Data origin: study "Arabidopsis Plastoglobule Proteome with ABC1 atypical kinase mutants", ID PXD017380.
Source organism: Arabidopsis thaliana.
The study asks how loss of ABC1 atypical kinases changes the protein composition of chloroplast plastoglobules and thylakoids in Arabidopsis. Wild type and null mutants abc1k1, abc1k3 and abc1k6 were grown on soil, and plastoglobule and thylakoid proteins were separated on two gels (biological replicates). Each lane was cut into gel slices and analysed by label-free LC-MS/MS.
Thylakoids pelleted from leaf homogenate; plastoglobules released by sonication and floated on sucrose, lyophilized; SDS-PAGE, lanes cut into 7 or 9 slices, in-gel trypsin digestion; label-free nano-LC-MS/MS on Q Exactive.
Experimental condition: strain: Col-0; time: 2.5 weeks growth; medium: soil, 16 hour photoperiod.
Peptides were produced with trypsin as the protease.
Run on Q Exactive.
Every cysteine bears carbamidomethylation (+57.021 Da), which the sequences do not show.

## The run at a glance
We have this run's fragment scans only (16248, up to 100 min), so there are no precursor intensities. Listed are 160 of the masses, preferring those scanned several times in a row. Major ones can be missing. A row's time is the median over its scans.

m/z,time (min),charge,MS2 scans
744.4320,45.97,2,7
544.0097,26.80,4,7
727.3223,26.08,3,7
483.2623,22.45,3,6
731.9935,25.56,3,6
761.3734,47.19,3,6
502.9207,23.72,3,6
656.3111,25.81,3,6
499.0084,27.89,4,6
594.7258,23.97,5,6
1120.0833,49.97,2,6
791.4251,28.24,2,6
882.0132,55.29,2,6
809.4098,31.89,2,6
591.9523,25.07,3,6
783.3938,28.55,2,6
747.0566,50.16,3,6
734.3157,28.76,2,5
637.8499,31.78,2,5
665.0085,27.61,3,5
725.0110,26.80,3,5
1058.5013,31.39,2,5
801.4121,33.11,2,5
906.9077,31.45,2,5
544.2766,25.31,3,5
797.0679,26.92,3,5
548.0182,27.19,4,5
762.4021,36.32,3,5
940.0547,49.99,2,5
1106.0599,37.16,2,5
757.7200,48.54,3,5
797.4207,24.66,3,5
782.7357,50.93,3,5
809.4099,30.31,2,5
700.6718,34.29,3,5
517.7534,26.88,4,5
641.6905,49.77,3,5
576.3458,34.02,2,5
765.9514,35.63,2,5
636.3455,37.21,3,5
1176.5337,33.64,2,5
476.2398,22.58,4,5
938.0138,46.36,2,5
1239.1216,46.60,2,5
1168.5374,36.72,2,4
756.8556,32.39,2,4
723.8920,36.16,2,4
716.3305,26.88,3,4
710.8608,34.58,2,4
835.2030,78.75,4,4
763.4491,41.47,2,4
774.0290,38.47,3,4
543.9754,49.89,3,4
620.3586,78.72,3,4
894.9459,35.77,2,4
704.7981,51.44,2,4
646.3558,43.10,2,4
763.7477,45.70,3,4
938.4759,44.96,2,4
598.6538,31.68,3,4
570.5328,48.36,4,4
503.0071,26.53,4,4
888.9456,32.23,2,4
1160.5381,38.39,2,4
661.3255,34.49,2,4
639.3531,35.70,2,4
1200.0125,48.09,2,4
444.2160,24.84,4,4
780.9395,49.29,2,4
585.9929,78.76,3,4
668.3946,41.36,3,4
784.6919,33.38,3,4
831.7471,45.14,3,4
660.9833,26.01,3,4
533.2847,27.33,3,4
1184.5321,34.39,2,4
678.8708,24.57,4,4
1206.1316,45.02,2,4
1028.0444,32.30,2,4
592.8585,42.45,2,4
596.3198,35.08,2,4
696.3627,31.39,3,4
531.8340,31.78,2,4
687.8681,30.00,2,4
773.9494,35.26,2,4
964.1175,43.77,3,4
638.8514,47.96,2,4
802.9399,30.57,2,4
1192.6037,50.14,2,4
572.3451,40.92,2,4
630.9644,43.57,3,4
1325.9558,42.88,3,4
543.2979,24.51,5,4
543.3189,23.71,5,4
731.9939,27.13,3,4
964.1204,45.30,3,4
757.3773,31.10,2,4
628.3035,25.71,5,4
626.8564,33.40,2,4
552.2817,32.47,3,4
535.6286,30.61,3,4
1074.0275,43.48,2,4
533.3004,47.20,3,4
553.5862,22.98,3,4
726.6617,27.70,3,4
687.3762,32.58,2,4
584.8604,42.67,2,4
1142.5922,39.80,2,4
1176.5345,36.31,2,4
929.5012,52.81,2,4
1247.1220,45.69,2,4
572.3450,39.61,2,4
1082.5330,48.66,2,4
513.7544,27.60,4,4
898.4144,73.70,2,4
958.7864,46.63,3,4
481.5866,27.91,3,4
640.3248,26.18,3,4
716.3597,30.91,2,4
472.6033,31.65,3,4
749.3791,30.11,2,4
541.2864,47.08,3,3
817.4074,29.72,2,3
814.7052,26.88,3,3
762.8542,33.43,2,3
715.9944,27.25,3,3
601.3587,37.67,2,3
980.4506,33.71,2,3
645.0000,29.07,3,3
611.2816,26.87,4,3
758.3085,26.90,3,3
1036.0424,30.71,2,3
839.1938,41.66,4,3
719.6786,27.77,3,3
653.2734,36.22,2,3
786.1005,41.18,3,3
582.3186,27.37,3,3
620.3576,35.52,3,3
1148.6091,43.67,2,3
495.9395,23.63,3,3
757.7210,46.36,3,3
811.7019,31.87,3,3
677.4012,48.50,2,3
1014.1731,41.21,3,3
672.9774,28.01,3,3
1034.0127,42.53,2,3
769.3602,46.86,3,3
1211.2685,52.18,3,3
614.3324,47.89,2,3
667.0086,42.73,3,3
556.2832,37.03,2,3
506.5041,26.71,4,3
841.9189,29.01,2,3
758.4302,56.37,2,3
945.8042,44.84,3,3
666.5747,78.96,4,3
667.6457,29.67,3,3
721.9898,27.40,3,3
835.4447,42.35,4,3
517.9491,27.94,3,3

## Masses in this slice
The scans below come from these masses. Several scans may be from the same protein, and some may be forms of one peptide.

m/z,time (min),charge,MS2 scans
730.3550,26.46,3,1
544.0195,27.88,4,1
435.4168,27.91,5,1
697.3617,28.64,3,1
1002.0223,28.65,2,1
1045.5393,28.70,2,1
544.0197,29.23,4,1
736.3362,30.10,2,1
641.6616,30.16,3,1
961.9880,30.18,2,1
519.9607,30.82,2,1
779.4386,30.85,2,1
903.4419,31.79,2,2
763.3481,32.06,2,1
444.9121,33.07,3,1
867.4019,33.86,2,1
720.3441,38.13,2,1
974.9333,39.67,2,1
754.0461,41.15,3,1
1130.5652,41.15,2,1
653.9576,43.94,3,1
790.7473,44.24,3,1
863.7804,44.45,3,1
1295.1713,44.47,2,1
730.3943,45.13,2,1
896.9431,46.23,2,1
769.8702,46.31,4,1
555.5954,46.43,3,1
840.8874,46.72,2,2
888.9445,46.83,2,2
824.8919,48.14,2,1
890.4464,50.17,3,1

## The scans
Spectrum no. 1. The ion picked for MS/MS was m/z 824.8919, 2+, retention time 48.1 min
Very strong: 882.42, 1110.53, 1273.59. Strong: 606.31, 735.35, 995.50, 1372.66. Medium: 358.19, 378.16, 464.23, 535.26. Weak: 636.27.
Candidate: EFVYDLFEAATGMR
Estimated confidence: 0.99
Assigned peaks: 378.16 (int VYD), 464.23 (y_4), 535.26 (y_5), 606.31 (y_6), 636.27 (b_5-H2O), 735.35 (y_7), 882.42 (y_8), 995.50 (y_9), 1110.53 (y_10), 1273.59 (y_11), 1372.66 (y_12)

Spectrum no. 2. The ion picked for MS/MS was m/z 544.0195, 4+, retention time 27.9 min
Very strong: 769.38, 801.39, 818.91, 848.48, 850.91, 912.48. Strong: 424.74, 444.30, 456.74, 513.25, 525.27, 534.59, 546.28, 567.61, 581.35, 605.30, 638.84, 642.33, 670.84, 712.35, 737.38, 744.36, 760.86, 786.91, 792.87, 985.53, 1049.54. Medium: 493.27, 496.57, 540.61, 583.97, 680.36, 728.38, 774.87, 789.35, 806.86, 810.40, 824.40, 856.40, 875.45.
Candidate: DLMIVNM[+15.9949]GPHHPSM[+15.9949]HGVLR
Estimated confidence: 0.99
Assigned peaks: 424.74 (y_8-CH4SO²⁺), 444.30 (y_4), 456.74 (y_8²⁺), 496.57 (y_13³⁺), 525.27 (y_9²⁺), 534.59 (y_14³⁺), 567.61 (y_15³⁺), 581.35 (y_5), 605.30 (y_16³⁺), 638.84 (y_12-CH4SO²⁺), 642.33 (y_11²⁺), 670.84 (y_12²⁺), 712.35 (y_13-CH4SO²⁺), 728.38 (y_6), 744.36 (y_13²⁺), 769.38 (y_14-CH4SO²⁺), 792.87 (y_14-NH3²⁺), 801.39 (y_14²⁺), 818.91 (y_15-CH4SO²⁺), 848.48 (y_8-CH4SO), 850.91 (y_15²⁺), 912.48 (y_8), 985.53 (y_9-CH4SO), 1049.54 (y_9)

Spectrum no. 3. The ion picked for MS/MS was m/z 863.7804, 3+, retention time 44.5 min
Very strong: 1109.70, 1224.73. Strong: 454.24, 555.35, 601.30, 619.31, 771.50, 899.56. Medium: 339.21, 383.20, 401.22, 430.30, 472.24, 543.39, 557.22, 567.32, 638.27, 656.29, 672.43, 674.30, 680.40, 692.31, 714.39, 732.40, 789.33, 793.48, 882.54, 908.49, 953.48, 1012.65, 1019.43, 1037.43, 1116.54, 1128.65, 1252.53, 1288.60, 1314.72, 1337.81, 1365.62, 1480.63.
Candidate: TSTTDSVTDETNLDPIQVELLLGK
Estimated confidence: 0.90
Assigned peaks: 430.30 (y_4), 543.39 (y_5), 555.35 (y_10²⁺), 567.32 (int PIQVE), 672.43 (y_6), 674.30 (b_7-H2O), 680.40 (int PIQVEL), 692.31 (b_7), 771.50 (y_7), 882.54 (y_8-NH3), 899.56 (y_8), 1012.65 (y_9), 1019.43 (b_10-H2O), 1037.43 (b_10), 1109.70 (y_10), 1224.73 (y_11), 1252.53 (b_12), 1337.81 (y_12), 1365.62 (b_13), 1480.63 (b_14)

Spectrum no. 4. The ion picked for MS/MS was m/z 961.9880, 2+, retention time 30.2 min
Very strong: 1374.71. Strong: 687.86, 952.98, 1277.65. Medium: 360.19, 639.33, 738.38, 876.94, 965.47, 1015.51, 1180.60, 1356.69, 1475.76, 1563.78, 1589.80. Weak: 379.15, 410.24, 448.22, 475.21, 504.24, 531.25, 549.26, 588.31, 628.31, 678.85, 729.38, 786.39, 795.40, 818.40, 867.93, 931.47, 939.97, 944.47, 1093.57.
Candidate: AVYNTPPSKFETIDQGR
Estimated confidence: 0.99
Assigned peaks: 410.24 (int PPSK), 448.22 (b_4), 549.26 (b_5), 588.31 (y_5), 628.31 (b_6-H2O), 639.33 (y_11²⁺), 678.85 (y_12-H2O²⁺), 687.86 (y_12²⁺), 729.38 (y_13-H2O²⁺), 738.38 (y_13²⁺), 786.39 (y_14-H2O²⁺), 795.40 (y_14²⁺), 818.40 (y_7), 867.93 (y_15-H2O²⁺), 876.94 (y_15²⁺), 952.98 (precursor-H2O²⁺), 965.47 (y_8), 1093.57 (y_9), 1180.60 (y_10), 1277.65 (y_11), 1356.69 (y_12-H2O), 1374.71 (y_12), 1475.76 (y_13), 1563.78 (b_14), 1589.80 (y_14)

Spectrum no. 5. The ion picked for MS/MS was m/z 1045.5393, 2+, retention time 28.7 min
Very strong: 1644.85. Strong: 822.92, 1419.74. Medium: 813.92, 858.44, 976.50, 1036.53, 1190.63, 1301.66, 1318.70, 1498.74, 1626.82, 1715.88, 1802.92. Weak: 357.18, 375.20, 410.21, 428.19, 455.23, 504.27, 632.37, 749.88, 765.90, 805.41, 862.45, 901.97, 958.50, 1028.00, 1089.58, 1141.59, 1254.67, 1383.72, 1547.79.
Candidate: SSISAPQTQTINTEKLEDK
Estimated confidence: 0.99
Assigned peaks: 357.18 (b_4-H2O), 455.23 (int PQTQ), 504.27 (y_4), 632.37 (y_5), 765.90 (y_13-NH3²⁺), 813.92 (y_14-H2O²⁺), 822.92 (y_14²⁺), 858.44 (y_15²⁺), 862.45 (y_7), 901.97 (y_16²⁺), 958.50 (y_17²⁺), 976.50 (y_8), 1036.53 (precursor-H2O²⁺), 1089.58 (y_9), 1190.63 (y_10), 1301.66 (y_11-NH3), 1318.70 (y_11), 1419.74 (y_12), 1547.79 (y_13), 1626.82 (y_14-H2O), 1644.85 (y_14), 1715.88 (y_15), 1802.92 (y_16)

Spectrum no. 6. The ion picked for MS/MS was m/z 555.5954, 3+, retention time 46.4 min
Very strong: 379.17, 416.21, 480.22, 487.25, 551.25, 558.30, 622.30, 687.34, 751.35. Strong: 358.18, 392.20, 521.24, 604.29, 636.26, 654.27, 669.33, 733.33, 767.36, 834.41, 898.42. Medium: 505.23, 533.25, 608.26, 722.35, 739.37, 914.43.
Compared with scan 1, this peptide measures about 16.00 Da heavier. Moved by the same mass: that scan's y_4 to 480.22, y_6 to 622.30, y_7 to 751.35, y_8 to 898.42.
Candidate: EFVYDLFEAATGM[+15.9949]R
Estimated confidence: 0.90
Assigned peaks: 358.18 (b_3-H2O), 379.17 (y_3), 480.22 (y_4), 505.23 (int DLFE), 521.24 (b_4-H2O), 533.25 (y_5-H2O), 558.30 (y_6-CH4SO), 604.29 (y_6-H2O), 622.30 (y_6), 636.26 (b_5-H2O), 654.27 (b_5), 687.34 (y_7-CH4SO), 733.33 (y_7-H2O), 739.37 (a_6), 751.35 (y_7), 767.36 (b_6), 834.41 (y_8-CH4SO), 898.42 (y_8), 914.43 (b_7)

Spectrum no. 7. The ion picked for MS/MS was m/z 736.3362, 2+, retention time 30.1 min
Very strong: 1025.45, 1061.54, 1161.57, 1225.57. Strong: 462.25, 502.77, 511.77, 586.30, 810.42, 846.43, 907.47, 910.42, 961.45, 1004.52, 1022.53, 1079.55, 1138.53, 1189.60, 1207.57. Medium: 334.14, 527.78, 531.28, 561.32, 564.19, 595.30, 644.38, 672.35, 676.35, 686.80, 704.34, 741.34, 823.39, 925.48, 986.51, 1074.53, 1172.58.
Candidate: VM[+15.9949]SLDSM[+15.9949]DVDLSK
Estimated confidence: 0.90
Assigned peaks: 334.14 (b_3), 462.25 (y_4), 561.32 (y_5), 676.35 (y_6), 686.80 (y_12²⁺), 704.34 (precursor-CH4SO²⁺), 823.39 (y_7), 846.43 (y_8-CH4SO), 910.42 (y_8), 961.45 (y_9-CH4SO), 1025.45 (y_9), 1074.53 (y_10-CH4SO), 1138.53 (y_10), 1161.57 (y_11-CH4SO), 1225.57 (y_11)

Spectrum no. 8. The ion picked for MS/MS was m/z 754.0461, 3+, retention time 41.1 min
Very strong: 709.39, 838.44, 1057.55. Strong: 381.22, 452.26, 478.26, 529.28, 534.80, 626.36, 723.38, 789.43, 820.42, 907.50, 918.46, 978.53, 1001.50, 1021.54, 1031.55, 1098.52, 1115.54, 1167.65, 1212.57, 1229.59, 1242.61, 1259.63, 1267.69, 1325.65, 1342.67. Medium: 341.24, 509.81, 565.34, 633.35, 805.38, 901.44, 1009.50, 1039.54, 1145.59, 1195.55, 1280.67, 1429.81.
Candidate: LLGEVNYELNNYEGSIAAYK
Estimated confidence: 0.99
Assigned peaks: 381.22 (y_3), 565.34 (y_5), 626.36 (b_6), 709.39 (y_7), 820.42 (y_8-H2O), 838.44 (y_8), 901.44 (b_8-NH3), 918.46 (b_8), 1001.50 (y_9), 1031.55 (b_9), 1098.52 (y_10-NH3), 1115.54 (y_10), 1145.59 (b_10), 1212.57 (y_11-NH3), 1229.59 (y_11), 1242.61 (b_11-NH3), 1259.63 (b_11), 1325.65 (y_12-NH3), 1342.67 (y_12)
Likely interfering peptide: VPPVVEHAPAGLIAALSASYPAK [z=3] - 723.38 (y_7), 907.50 (y_9), 978.53 (y_10), 1429.81 (y_15)

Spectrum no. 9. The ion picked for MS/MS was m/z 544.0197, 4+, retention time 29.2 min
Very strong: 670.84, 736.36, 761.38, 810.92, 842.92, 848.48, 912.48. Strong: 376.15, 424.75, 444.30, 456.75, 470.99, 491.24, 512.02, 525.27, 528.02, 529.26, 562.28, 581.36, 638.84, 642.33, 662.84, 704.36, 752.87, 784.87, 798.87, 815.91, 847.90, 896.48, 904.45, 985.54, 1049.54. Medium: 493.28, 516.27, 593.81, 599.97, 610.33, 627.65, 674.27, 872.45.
The same precursor as scan 2. A modification may sit on another residue here, which would move the fragments between the two sites. The peaks in common include that scan's y_4, y_5, y_8, y_8²⁺, y_9, y_9²⁺, y_11²⁺ and y_12²⁺.
Candidate: DLM[+15.9949]IVNMGPHHPSM[+15.9949]HGVLR
Estimated confidence: 0.98
Assigned peaks: 424.75 (y_8-CH4SO²⁺), 444.30 (y_4), 456.75 (y_8²⁺), 491.24 (y_13³⁺), 493.28 (y_9-CH4SO²⁺), 516.27 (y_9-H2O²⁺), 525.27 (y_9²⁺), 528.02 (precursor-CH4SO⁴⁺), 529.26 (y_14³⁺), 562.28 (y_15³⁺), 581.36 (y_5), 593.81 (y_10²⁺), 599.97 (y_16³⁺), 610.33 (y_11-CH4SO²⁺), 638.84 (y_12-CH4SO²⁺), 642.33 (y_11²⁺), 670.84 (y_12²⁺), 704.36 (y_13-CH4SO²⁺), 736.36 (y_13²⁺), 784.87 (y_14-NH3²⁺), 810.92 (y_15-CH4SO²⁺), 842.92 (y_15²⁺), 848.48 (y_8-CH4SO), 912.48 (y_8), 985.54 (y_9-CH4SO), 1049.54 (y_9)

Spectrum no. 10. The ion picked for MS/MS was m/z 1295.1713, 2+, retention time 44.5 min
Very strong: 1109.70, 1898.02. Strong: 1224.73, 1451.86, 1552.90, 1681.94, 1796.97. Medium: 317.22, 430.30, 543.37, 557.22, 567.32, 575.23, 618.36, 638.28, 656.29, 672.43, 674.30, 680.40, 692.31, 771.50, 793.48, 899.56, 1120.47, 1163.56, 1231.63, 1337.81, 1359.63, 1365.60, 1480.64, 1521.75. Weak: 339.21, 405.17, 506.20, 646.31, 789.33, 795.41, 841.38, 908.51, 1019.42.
The same neutral mass as scan 3, in a different charge state and at about the same time. Shared peaks include scan 3's b_14, y_4, y_6, y_7, y_8, y_10, y_11 and y_12.
Candidate: TSTTDSVTDETNLDPIQVELLLGK
Estimated confidence: 0.99
Assigned peaks: 317.22 (y_3), 339.21 (int PIQ), 405.17 (int STTD), 430.30 (y_4), 575.23 (b_6-H2O), 672.43 (y_6), 674.30 (b_7-H2O), 680.40 (int PIQVEL), 692.31 (b_7), 771.50 (y_7), 899.56 (y_8), 1019.42 (b_10-H2O), 1109.70 (y_10), 1120.47 (b_11-H2O), 1224.73 (y_11), 1337.81 (y_12), 1365.60 (b_13), 1451.86 (y_13), 1480.64 (b_14), 1552.90 (y_14), 1681.94 (y_15), 1796.97 (y_16), 1898.02 (y_17)

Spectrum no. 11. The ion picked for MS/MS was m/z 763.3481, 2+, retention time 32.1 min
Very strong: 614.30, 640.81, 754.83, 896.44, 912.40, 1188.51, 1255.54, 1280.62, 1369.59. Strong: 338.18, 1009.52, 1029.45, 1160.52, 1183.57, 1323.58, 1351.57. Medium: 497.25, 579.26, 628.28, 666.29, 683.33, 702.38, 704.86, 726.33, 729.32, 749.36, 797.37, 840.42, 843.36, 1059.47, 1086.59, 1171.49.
Candidate: RNPEWNDFEYR
Estimated confidence: 0.99
Assigned peaks: 338.18 (y_2), 497.25 (b_4), 614.30 (y_4), 628.28 (y_9²⁺), 683.33 (b_5), 729.32 (y_5), 754.83 (precursor-NH3²⁺), 797.37 (b_6), 843.36 (y_6), 912.40 (b_7), 1029.45 (y_7), 1059.47 (b_8), 1160.52 (a_9), 1171.49 (b_9-NH3), 1188.51 (b_9), 1255.54 (y_9), 1323.58 (a_10), 1351.57 (b_10), 1369.59 (y_10)

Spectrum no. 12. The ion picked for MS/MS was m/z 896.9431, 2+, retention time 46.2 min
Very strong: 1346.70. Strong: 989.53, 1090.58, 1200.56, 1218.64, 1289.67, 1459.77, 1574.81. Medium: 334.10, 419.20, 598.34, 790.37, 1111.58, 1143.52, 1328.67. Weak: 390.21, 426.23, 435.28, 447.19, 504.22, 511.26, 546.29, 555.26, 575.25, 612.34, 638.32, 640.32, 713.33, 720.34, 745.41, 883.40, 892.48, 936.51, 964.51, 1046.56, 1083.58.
Candidate: M[+15.9949]ADIGAQTPFFYIFR
Estimated confidence: 0.99
Assigned peaks: 419.20 (a_4), 447.19 (b_4), 504.22 (b_5), 511.26 (b_6-CH4SO), 575.25 (b_6), 598.34 (y_4), 745.41 (y_5), 883.40 (b_9-H2O), 892.48 (y_6), 989.53 (y_7), 1090.58 (y_8), 1218.64 (y_9), 1289.67 (y_10), 1346.70 (y_11), 1459.77 (y_12), 1574.81 (y_13)

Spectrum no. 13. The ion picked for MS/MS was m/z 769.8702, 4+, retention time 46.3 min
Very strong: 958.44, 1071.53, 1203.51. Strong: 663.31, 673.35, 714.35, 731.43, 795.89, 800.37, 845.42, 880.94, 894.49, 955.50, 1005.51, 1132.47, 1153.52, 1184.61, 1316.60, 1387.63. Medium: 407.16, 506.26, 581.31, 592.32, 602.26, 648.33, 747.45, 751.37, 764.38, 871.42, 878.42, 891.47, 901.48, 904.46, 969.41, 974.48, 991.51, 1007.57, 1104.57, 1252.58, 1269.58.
Candidate: AYSDWGHISDAIAVYDQLISAHPEDFR
Estimated confidence: 0.90
Assigned peaks: 407.16 (int YDQ), 602.26 (b_11²⁺), 648.33 (y_11-NH3²⁺), 663.31 (y_5), 714.35 (y_12²⁺), 795.89 (y_13²⁺), 800.37 (y_6), 845.42 (y_14²⁺), 871.42 (y_7), 880.94 (y_15²⁺), 958.44 (y_8), 1071.53 (y_9), 1132.47 (b_10), 1184.61 (y_10), 1203.51 (b_11), 1316.60 (b_12), 1387.63 (b_13)

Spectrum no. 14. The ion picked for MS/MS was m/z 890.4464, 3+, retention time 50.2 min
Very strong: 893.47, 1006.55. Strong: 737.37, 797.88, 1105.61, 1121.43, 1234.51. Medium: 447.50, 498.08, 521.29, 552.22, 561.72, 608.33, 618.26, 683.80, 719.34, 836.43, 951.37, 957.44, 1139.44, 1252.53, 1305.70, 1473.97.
Candidate: FEDDSIDETSILAQVLGVESSISSK
Estimated confidence: 0.90
Assigned peaks: 521.29 (y_5), 608.33 (y_6), 737.37 (y_7), 836.43 (y_8), 893.47 (y_9), 951.37 (b_8), 1006.55 (y_10), 1105.61 (y_11), 1121.43 (b_10-H2O), 1139.44 (b_10), 1234.51 (b_11-H2O), 1252.53 (b_11)

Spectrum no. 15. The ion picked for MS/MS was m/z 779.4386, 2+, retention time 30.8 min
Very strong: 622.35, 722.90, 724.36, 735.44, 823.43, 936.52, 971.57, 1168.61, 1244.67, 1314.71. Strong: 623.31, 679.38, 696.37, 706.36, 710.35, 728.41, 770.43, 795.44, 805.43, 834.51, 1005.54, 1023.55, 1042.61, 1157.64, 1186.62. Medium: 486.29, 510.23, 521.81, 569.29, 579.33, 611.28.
Candidate: LSLSDAHVLSYKPK
Estimated confidence: 0.99
Assigned peaks: 486.29 (y_8²⁺), 521.81 (y_9²⁺), 569.29 (b_6-H2O), 579.33 (y_10²⁺), 679.38 (y_12²⁺), 696.37 (a_7), 706.36 (b_7-H2O), 722.90 (y_13²⁺), 724.36 (b_7), 735.44 (y_6), 770.43 (precursor-H2O²⁺), 795.44 (a_8), 805.43 (b_8-H2O), 823.43 (b_8), 834.51 (y_7), 936.52 (b_9), 971.57 (y_8), 1005.54 (b_10-H2O), 1023.55 (b_10), 1042.61 (y_9), 1157.64 (y_10), 1168.61 (b_11-H2O), 1186.62 (b_11), 1244.67 (y_11), 1314.71 (b_12)

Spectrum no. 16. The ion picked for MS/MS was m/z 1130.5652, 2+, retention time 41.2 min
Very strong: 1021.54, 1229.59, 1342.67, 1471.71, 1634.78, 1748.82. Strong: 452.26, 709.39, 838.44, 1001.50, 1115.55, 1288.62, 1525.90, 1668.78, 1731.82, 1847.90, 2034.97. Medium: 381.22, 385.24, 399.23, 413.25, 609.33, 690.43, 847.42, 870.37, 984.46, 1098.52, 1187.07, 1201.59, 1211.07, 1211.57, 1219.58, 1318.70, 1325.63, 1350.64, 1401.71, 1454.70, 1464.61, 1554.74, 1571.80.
The same neutral mass as scan 8, in a different charge state and at about the same time. Shared peaks include scan 8's y_3, y_7, y_8, y_9, y_10, y_11 and y_12.
Candidate: LLGEVNYELNNYEGSIAAYK
Estimated confidence: 0.99
Assigned peaks: 381.22 (y_3), 609.33 (b_6-NH3), 709.39 (y_7), 838.44 (y_8), 1001.50 (y_9), 1098.52 (y_10-NH3), 1115.55 (y_10), 1211.57 (y_11-H2O), 1229.59 (y_11), 1342.67 (y_12), 1454.70 (y_13-NH3), 1471.71 (y_13), 1634.78 (y_14), 1748.82 (y_15), 1847.90 (y_16)

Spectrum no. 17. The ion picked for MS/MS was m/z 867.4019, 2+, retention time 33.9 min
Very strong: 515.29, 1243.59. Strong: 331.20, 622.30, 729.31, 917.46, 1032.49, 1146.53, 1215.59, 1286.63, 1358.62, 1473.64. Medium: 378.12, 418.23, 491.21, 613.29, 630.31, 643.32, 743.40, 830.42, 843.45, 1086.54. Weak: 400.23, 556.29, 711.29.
Candidate: LFDDPNDSSLDPSPSK
Estimated confidence: 0.99
Assigned peaks: 331.20 (y_3), 515.29 (y_5), 613.29 (y_6-NH3), 622.30 (y_12²⁺), 630.31 (y_6), 743.40 (y_7), 830.42 (y_8), 917.46 (y_9), 1032.49 (y_10), 1146.53 (y_11), 1243.59 (y_12), 1358.62 (y_13), 1473.64 (y_14)

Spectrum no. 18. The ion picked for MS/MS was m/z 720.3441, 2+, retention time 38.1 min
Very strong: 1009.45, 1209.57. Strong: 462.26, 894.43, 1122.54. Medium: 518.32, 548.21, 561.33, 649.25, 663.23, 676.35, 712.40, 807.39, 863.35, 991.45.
Compared with scan 7, the neutral mass is about 31.98 Da lighter. The peaks in common include scan 7's y_4, y_5 and y_6.
Candidate: VMSLDSMDVDLSK
Estimated confidence: 0.99
Assigned peaks: 462.26 (y_4), 561.33 (y_5), 676.35 (y_6), 807.39 (y_7), 894.43 (y_8), 991.45 (y_9-H2O), 1009.45 (y_9), 1122.54 (y_10), 1209.57 (y_11)

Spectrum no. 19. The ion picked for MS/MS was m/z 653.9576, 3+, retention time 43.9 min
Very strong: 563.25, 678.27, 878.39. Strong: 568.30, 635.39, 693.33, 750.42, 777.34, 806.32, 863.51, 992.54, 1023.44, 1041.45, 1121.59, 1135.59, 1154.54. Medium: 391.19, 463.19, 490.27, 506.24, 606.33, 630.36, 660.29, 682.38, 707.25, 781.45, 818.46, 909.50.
Candidate: DEGFEEVLYTVDGDESR
Estimated confidence: 0.99
Assigned peaks: 391.19 (y_3), 463.19 (int EGFE), 563.25 (y_5), 678.27 (y_6), 707.25 (b_6), 777.34 (y_7), 806.32 (b_7), 878.39 (y_8), 1023.44 (y_9-H2O), 1041.45 (y_9), 1154.54 (y_10)

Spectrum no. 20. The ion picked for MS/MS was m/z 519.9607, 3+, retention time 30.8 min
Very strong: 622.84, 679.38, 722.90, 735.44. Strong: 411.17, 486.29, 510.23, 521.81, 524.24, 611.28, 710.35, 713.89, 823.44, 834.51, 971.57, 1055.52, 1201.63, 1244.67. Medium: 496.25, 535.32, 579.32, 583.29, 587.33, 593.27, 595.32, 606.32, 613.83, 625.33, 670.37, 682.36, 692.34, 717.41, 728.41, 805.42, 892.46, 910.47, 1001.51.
The same neutral mass as scan 15, at another charge and at about the same time. Recurring here: scan 15's y_7, y_8, y_8²⁺, y_9²⁺, y_10²⁺, y_11, y_12²⁺ and y_13²⁺.
Candidate: LSLSDAHVLSYKPK
Estimated confidence: 0.99
Assigned peaks: 411.17 (int SDAH), 486.29 (y_8²⁺), 521.81 (y_9²⁺), 535.32 (y_4), 579.32 (y_10²⁺), 613.83 (y_11-H2O²⁺), 622.84 (y_11²⁺), 670.37 (y_12-H2O²⁺), 679.38 (y_12²⁺), 713.89 (y_13-H2O²⁺), 722.90 (y_13²⁺), 735.44 (y_6), 805.42 (b_8-H2O), 823.44 (b_8), 834.51 (y_7), 971.57 (y_8), 1244.67 (y_11)

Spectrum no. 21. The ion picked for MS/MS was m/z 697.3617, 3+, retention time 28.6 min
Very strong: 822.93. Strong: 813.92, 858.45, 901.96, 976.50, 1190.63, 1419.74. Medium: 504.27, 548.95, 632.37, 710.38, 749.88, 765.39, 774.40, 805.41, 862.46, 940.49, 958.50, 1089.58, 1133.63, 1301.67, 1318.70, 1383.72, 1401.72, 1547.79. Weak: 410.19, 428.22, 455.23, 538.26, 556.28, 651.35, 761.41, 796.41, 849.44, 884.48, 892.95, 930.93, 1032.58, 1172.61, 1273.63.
The same neutral mass as scan 5, at another charge and at about the same time. The peaks in common include scan 5's y_10, y_11, y_12, y_13, y_14²⁺, y_15²⁺, y_16²⁺ and y_17²⁺.
Candidate: SSISAPQTQTINTEKLEDK
Estimated confidence: 0.99
Assigned peaks: 428.22 (b_5-H2O), 455.23 (int PQTQ), 504.27 (y_4), 556.28 (int PQTQT), 632.37 (y_5), 710.38 (y_12²⁺), 761.41 (y_6), 765.39 (y_13-H2O²⁺), 774.40 (y_13²⁺), 813.92 (y_14-H2O²⁺), 822.93 (y_14²⁺), 849.44 (y_15-H2O²⁺), 858.45 (y_15²⁺), 862.46 (y_7), 892.95 (y_16-H2O²⁺), 901.96 (y_16²⁺), 958.50 (y_17²⁺), 976.50 (y_8), 1089.58 (y_9), 1172.61 (y_10-H2O), 1190.63 (y_10), 1301.67 (y_11-NH3), 1318.70 (y_11), 1401.72 (y_12-H2O), 1419.74 (y_12), 1547.79 (y_13)

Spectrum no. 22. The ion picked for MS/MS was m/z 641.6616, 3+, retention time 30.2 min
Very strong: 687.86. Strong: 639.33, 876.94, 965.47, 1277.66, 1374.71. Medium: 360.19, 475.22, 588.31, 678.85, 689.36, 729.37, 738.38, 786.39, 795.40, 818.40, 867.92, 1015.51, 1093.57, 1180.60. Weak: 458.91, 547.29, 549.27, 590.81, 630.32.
Same neutral mass as scan 4, at another charge and at about the same time. The peaks in common include that scan's y_10, y_11, y_11²⁺, y_12, y_12²⁺, y_13²⁺, y_14²⁺ and y_15²⁺.
Candidate: AVYNTPPSKFETIDQGR
Estimated confidence: 0.99
Assigned peaks: 547.29 (y_9²⁺), 549.27 (b_5), 588.31 (y_5), 590.81 (y_10²⁺), 630.32 (y_11-H2O²⁺), 639.33 (y_11²⁺), 678.85 (y_12-H2O²⁺), 687.86 (y_12²⁺), 689.36 (y_6), 729.37 (y_13-H2O²⁺), 738.38 (y_13²⁺), 786.39 (y_14-H2O²⁺), 795.40 (y_14²⁺), 818.40 (y_7), 867.92 (y_15-H2O²⁺), 876.94 (y_15²⁺), 965.47 (y_8), 1093.57 (y_9), 1180.60 (y_10), 1277.66 (y_11), 1374.71 (y_12)

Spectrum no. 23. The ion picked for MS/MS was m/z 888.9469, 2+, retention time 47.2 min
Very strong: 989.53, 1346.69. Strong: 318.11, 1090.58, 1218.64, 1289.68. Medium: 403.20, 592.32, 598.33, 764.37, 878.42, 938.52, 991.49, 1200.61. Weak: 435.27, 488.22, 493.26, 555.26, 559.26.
Relative to scan 12, this peptide measures about 15.99 Da lighter. Shared peaks include that scan's y_4, y_7, y_8, y_9, y_10 and y_11. Shifted by that mass: that scan's b_5 to 488.22, b_6 to 559.26.
Candidate: MADIGAQTPFFYIFR
Estimated confidence: 0.99
Assigned peaks: 435.27 (y_3), 488.22 (b_5), 555.26 (int PFFY), 559.26 (b_6), 598.33 (y_4), 989.53 (y_7), 1090.58 (y_8), 1200.61 (y_9-H2O), 1218.64 (y_9), 1289.68 (y_10), 1346.69 (y_11)

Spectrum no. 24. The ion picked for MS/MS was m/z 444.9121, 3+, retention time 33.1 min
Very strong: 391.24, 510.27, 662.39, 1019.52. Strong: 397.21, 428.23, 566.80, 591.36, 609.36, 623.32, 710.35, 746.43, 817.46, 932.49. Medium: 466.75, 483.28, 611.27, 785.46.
Relative to scan 20, this peptide measures about 225.15 Da lighter. Moved by the same mass, divided by the ion's charge: scan 20's y_7 to 609.36 (y_5 here), y_8 to 746.43 (y_6 here), y_10²⁺ to 466.75 (y_8²⁺ here), y_11 to 1019.52 (y_9 here), y_11²⁺ to 510.27 (y_9²⁺ here).
Candidate: LSLSDAHVLSYK
Estimated confidence: 0.99
Assigned peaks: 397.21 (y_3), 466.75 (y_8²⁺), 510.27 (y_9²⁺), 566.80 (y_10²⁺), 591.36 (y_5-H2O), 609.36 (y_5), 746.43 (y_6), 817.46 (y_7), 932.49 (y_8), 1019.52 (y_9)

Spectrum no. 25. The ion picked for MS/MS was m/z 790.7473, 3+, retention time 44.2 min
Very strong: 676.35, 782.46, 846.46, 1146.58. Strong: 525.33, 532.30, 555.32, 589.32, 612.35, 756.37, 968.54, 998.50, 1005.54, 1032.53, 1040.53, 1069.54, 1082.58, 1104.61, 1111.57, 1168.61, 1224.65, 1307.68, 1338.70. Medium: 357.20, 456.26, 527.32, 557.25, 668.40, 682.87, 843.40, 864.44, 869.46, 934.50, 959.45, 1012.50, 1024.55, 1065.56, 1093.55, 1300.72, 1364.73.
Candidate: VEGVGIIGGEEAINWGLSGPM[+15.9949]LR
Estimated confidence: 0.90
Assigned peaks: 357.20 (int WGL), 527.32 (a_6), 532.30 (y_4), 555.32 (b_6), 589.32 (y_5), 612.35 (y_6-CH4SO), 668.40 (b_7), 676.35 (y_6), 782.46 (b_9), 843.40 (y_16-NH3²⁺), 846.46 (y_8), 968.54 (y_9-CH4SO), 1032.53 (y_9), 1040.53 (b_11), 1082.58 (y_10-CH4SO), 1093.55 (b_12-H2O), 1111.57 (b_12), 1146.58 (y_10), 1224.65 (b_13), 1338.70 (b_14)
Likely interfering peptide: TNPVVAEIFSLM[+15.9949]SR [z=2] - 756.37 (y_6), 869.46 (y_7), 1069.54 (y_9), 1168.61 (y_10), 1364.73 (y_12)

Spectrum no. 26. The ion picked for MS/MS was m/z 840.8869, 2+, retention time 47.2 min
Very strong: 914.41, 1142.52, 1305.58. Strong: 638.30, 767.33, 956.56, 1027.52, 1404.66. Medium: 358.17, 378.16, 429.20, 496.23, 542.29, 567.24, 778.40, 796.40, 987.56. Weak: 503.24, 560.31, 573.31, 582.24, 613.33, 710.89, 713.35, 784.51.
Candidate: EFVYDLFEAATGM[+31.9898]R
Estimated confidence: 0.35
Could also be: other [0.65]
Assigned peaks: 638.30 (y_6), 914.41 (y_8), 1142.52 (y_10), 1305.58 (y_11), 1404.66 (y_12)

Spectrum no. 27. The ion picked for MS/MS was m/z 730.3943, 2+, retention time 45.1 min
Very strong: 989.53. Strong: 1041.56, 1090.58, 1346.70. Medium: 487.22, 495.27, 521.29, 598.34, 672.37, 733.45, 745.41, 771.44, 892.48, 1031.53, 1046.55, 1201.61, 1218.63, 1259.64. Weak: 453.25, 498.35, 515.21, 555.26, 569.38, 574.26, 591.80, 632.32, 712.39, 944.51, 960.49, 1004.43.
Relative to scan 23, this peptide measures about 317.11 Da lighter. Shared peaks include that scan's y_4, y_7, y_8, y_9 and y_11.
Candidate: IGAQTPFFYIFR
Estimated confidence: 0.99
Assigned peaks: 453.25 (b_5-H2O), 495.27 (y_7²⁺), 555.26 (int PFFY), 598.34 (y_4), 745.41 (y_5), 892.48 (y_6), 989.53 (y_7), 1090.58 (y_8), 1201.61 (y_9-NH3), 1218.63 (y_9), 1346.70 (y_11)

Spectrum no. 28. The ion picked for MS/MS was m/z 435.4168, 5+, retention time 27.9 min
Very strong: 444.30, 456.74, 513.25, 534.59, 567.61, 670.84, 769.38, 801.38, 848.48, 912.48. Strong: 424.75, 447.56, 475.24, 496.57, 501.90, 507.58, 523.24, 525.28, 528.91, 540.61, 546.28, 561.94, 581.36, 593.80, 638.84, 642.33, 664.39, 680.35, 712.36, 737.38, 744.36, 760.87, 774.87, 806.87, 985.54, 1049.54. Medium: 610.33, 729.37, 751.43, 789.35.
The same neutral mass as scan 2, at another charge and at about the same time. Shared peaks include that scan's y_9²⁺, y_11²⁺, y_12²⁺, y_13²⁺, y_13³⁺, y_14²⁺, y_14³⁺ and y_15³⁺.
Candidate: DLMIVNM[+15.9949]GPHHPSM[+15.9949]HGVLR
Estimated confidence: 0.98
Assigned peaks: 424.75 (y_8-CH4SO²⁺), 444.30 (y_4), 447.56 (y_12³⁺), 456.74 (y_8²⁺), 496.57 (y_13³⁺), 525.28 (y_9²⁺), 534.59 (y_14³⁺), 567.61 (y_15³⁺), 581.36 (y_5), 593.80 (y_10²⁺), 610.33 (y_11-CH4SO²⁺), 638.84 (y_12-CH4SO²⁺), 642.33 (y_11²⁺), 664.39 (y_6-CH4SO), 670.84 (y_12²⁺), 712.36 (y_13-CH4SO²⁺), 744.36 (y_13²⁺), 751.43 (y_7-CH4SO), 769.38 (y_14-CH4SO²⁺), 801.38 (y_14²⁺), 848.48 (y_8-CH4SO), 912.48 (y_8), 985.54 (y_9-CH4SO), 1049.54 (y_9)

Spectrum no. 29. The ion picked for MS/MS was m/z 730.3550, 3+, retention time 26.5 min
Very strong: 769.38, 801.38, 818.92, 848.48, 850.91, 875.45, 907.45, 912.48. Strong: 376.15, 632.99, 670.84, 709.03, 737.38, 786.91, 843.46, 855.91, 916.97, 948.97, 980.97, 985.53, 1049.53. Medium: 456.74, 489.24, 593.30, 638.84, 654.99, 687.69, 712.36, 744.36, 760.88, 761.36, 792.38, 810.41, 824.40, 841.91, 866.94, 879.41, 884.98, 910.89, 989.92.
Candidate: DLM[+15.9949]IVNMGPHHPSM[+31.9898]HGVLR
Estimated confidence: 0.25
Could also be: DLM[+15.9949]IVNM[+31.9898]GPHHPSMHGVLR [0.15]; other [0.60]
Assigned peaks, assuming the first: 376.15 (b_3), 489.24 (b_4), 744.36 (y_13²⁺), 792.38 (y_14-H2O²⁺), 801.38 (y_14²⁺), 841.91 (y_15-H2O²⁺), 850.91 (y_15²⁺), 907.45 (y_16²⁺), 948.97 (y_17-CH4SO²⁺), 980.97 (y_17²⁺)

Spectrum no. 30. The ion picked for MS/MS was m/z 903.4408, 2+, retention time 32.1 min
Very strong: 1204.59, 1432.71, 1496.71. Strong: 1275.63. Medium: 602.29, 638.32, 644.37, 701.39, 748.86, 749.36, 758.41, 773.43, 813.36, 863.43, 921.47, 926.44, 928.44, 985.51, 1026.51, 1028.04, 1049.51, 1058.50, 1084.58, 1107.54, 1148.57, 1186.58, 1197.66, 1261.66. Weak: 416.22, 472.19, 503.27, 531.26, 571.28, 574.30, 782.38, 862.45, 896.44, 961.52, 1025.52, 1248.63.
Candidate: WSTGVAPGEYGGPPTTTK
Estimated confidence: 0.90
Assigned peaks: 531.26 (b_5), 574.30 (a_6), 602.29 (b_6), 638.32 (y_13²⁺), 644.37 (y_6), 701.39 (y_7), 758.41 (y_8), 921.47 (y_9), 1107.54 (y_11), 1186.58 (y_12-H2O), 1204.59 (y_12), 1275.63 (y_13)

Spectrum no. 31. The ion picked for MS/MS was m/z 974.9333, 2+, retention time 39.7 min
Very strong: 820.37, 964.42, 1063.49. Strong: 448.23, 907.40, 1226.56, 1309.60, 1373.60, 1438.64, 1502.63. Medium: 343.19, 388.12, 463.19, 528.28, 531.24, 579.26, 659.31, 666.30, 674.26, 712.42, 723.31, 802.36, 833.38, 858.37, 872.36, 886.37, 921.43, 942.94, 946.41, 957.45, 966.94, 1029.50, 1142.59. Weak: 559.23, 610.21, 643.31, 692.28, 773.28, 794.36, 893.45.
Candidate: IGFEEM[+15.9949]YVGSPGSMWDK
Estimated confidence: 0.99
Assigned peaks: 448.23 (y_3), 579.26 (y_4), 659.31 (b_6-CH4SO), 666.30 (y_5), 723.31 (b_6), 802.36 (y_7-H2O), 820.37 (y_7), 858.37 (a_7), 886.37 (b_7), 907.40 (y_8), 942.94 (precursor-CH4SO²⁺), 946.41 (y_9-H2O), 964.42 (y_9), 1063.49 (y_10), 1226.56 (b_11), 1309.60 (y_12-CH4SO), 1373.60 (y_12), 1438.64 (y_13-CH4SO), 1502.63 (y_13)

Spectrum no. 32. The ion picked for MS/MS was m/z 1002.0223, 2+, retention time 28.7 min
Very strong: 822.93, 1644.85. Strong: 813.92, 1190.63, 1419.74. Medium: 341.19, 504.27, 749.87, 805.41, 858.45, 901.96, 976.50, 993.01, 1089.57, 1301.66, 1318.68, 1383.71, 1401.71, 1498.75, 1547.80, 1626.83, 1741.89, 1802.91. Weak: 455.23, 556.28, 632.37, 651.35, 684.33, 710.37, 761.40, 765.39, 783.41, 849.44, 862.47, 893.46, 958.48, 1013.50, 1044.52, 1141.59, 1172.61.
Compared with scan 21, this peptide measures about 87.03 Da lighter. Recurring here: scan 21's y_10, y_11, y_12, y_12²⁺, y_13, y_14²⁺, y_15²⁺ and y_16²⁺.
Candidate: SISAPQTQTINTEKLEDK
Estimated confidence: 0.99
Assigned peaks: 341.19 (b_4-H2O), 455.23 (int PQTQ), 504.27 (y_4), 556.28 (int PQTQT), 632.37 (y_5), 710.37 (y_12²⁺), 761.40 (y_6), 765.39 (y_13-H2O²⁺), 813.92 (y_14-H2O²⁺), 822.93 (y_14²⁺), 849.44 (y_15-H2O²⁺), 858.45 (y_15²⁺), 862.47 (y_7), 893.46 (y_16-NH3²⁺), 901.96 (y_16²⁺), 958.48 (y_8-H2O), 976.50 (y_8), 993.01 (precursor-H2O²⁺), 1089.57 (y_9), 1141.59 (b_11), 1172.61 (y_10-H2O), 1190.63 (y_10), 1301.66 (y_11-NH3), 1318.68 (y_11), 1401.71 (y_12-H2O), 1419.74 (y_12), 1547.80 (y_13), 1626.83 (y_14-H2O), 1644.85 (y_14), 1741.89 (b_16), 1802.91 (y_16)

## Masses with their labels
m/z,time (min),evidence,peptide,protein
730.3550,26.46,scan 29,DLM[+15.9949]IVNMGPHHPSM[+31.9898]HGVLR (only a guess),"ndhH, if the peptide is right"
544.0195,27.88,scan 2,DLMIVNM[+15.9949]GPHHPSM[+15.9949]HGVLR,ndhH
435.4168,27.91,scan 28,DLMIVNM[+15.9949]GPHHPSM[+15.9949]HGVLR,ndhH
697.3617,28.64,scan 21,SSISAPQTQTINTEKLEDK,PNSB2
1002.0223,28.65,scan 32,SISAPQTQTINTEKLEDK,PNSB2
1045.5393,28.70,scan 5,SSISAPQTQTINTEKLEDK,PNSB2
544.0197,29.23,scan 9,DLM[+15.9949]IVNMGPHHPSM[+15.9949]HGVLR,ndhH
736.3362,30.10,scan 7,VM[+15.9949]SLDSM[+15.9949]DVDLSK,CGL160
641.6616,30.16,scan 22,AVYNTPPSKFETIDQGR,PNSB2
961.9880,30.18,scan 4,AVYNTPPSKFETIDQGR,PNSB2
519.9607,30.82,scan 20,LSLSDAHVLSYKPK,PNSB2
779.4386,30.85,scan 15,LSLSDAHVLSYKPK,PNSB2
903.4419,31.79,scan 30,WSTGVAPGEYGGPPTTTK,CGL160
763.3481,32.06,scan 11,RNPEWNDFEYR,ndhH
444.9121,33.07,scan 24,LSLSDAHVLSYK,PNSB2
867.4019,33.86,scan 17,LFDDPNDSSLDPSPSK,CGL160
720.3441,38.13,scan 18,VMSLDSMDVDLSK,CGL160
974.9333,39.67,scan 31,IGFEEM[+15.9949]YVGSPGSMWDK,PNSB2
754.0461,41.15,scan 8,LLGEVNYELNNYEGSIAAYK,Tetratricopeptide repeat (TPR)-like superfamily protein (F4IBX5)
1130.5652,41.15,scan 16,LLGEVNYELNNYEGSIAAYK,Tetratricopeptide repeat (TPR)-like superfamily protein (F4IBX5)
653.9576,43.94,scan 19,DEGFEEVLYTVDGDESR,PNSB2
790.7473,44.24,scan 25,VEGVGIIGGEEAINWGLSGPM[+15.9949]LR,ndhH
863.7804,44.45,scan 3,TSTTDSVTDETNLDPIQVELLLGK,Tetratricopeptide repeat (TPR)-like superfamily protein (F4IBX5)
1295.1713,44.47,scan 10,TSTTDSVTDETNLDPIQVELLLGK,Tetratricopeptide repeat (TPR)-like superfamily protein (F4IBX5)
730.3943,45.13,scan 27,IGAQTPFFYIFR,ndhH
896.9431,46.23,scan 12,M[+15.9949]ADIGAQTPFFYIFR,ndhH
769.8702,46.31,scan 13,AYSDWGHISDAIAVYDQLISAHPEDFR,Tetratricopeptide repeat (TPR)-like superfamily protein (F4IBX5)
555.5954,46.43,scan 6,EFVYDLFEAATGM[+15.9949]R,ndhH
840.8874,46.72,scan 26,EFVYDLFEAATGM[+31.9898]R (only a guess),"ndhH, if the peptide is right"
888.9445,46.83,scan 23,MADIGAQTPFFYIFR,ndhH
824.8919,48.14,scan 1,EFVYDLFEAATGMR,ndhH
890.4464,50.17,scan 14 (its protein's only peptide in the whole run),FEDDSIDETSILAQVLGVESSISSK,MCA23.20 (rests on one peptide)

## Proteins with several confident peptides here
- Scans 1, 2, 6, 9, 11, 12, 23, 25, 27 and 28: 6 peptides of NAD(P)H-quinone oxidoreductase subunit H, chloroplastic (ndhH, P56753). These scans cover residues 9-27, 122-136, 139-152, 203-225 and 299-309 of its 393 residues. Scans 26 and 29 may belong here too.
- Scans 3, 8, 10, 13 and 16: 3 peptides of Tetratricopeptide repeat (TPR)-like superfamily protein (At1g78915, F4IBX5). These scans cover residues 247-266 and 312-362 of its 405 residues.
- Scans 4, 5, 15, 19, 20, 21, 22, 24, 31 and 32: 7 peptides of Photosynthetic NDH subunit of subcomplex B 2, chloroplastic (PNSB2, Q94AQ8). These scans cover residues 18-36, 65-78, 83-99, 269-285 and 294-310 of its 348 residues.
- Scans 7, 17, 18 and 30: 3 peptides of Protein CONSERVED ONLY IN THE GREEN LINEAGE 160, chloroplastic (CGL160, O82279). These scans cover residues 40-57, 88-103 and 115-127 of its 350 residues.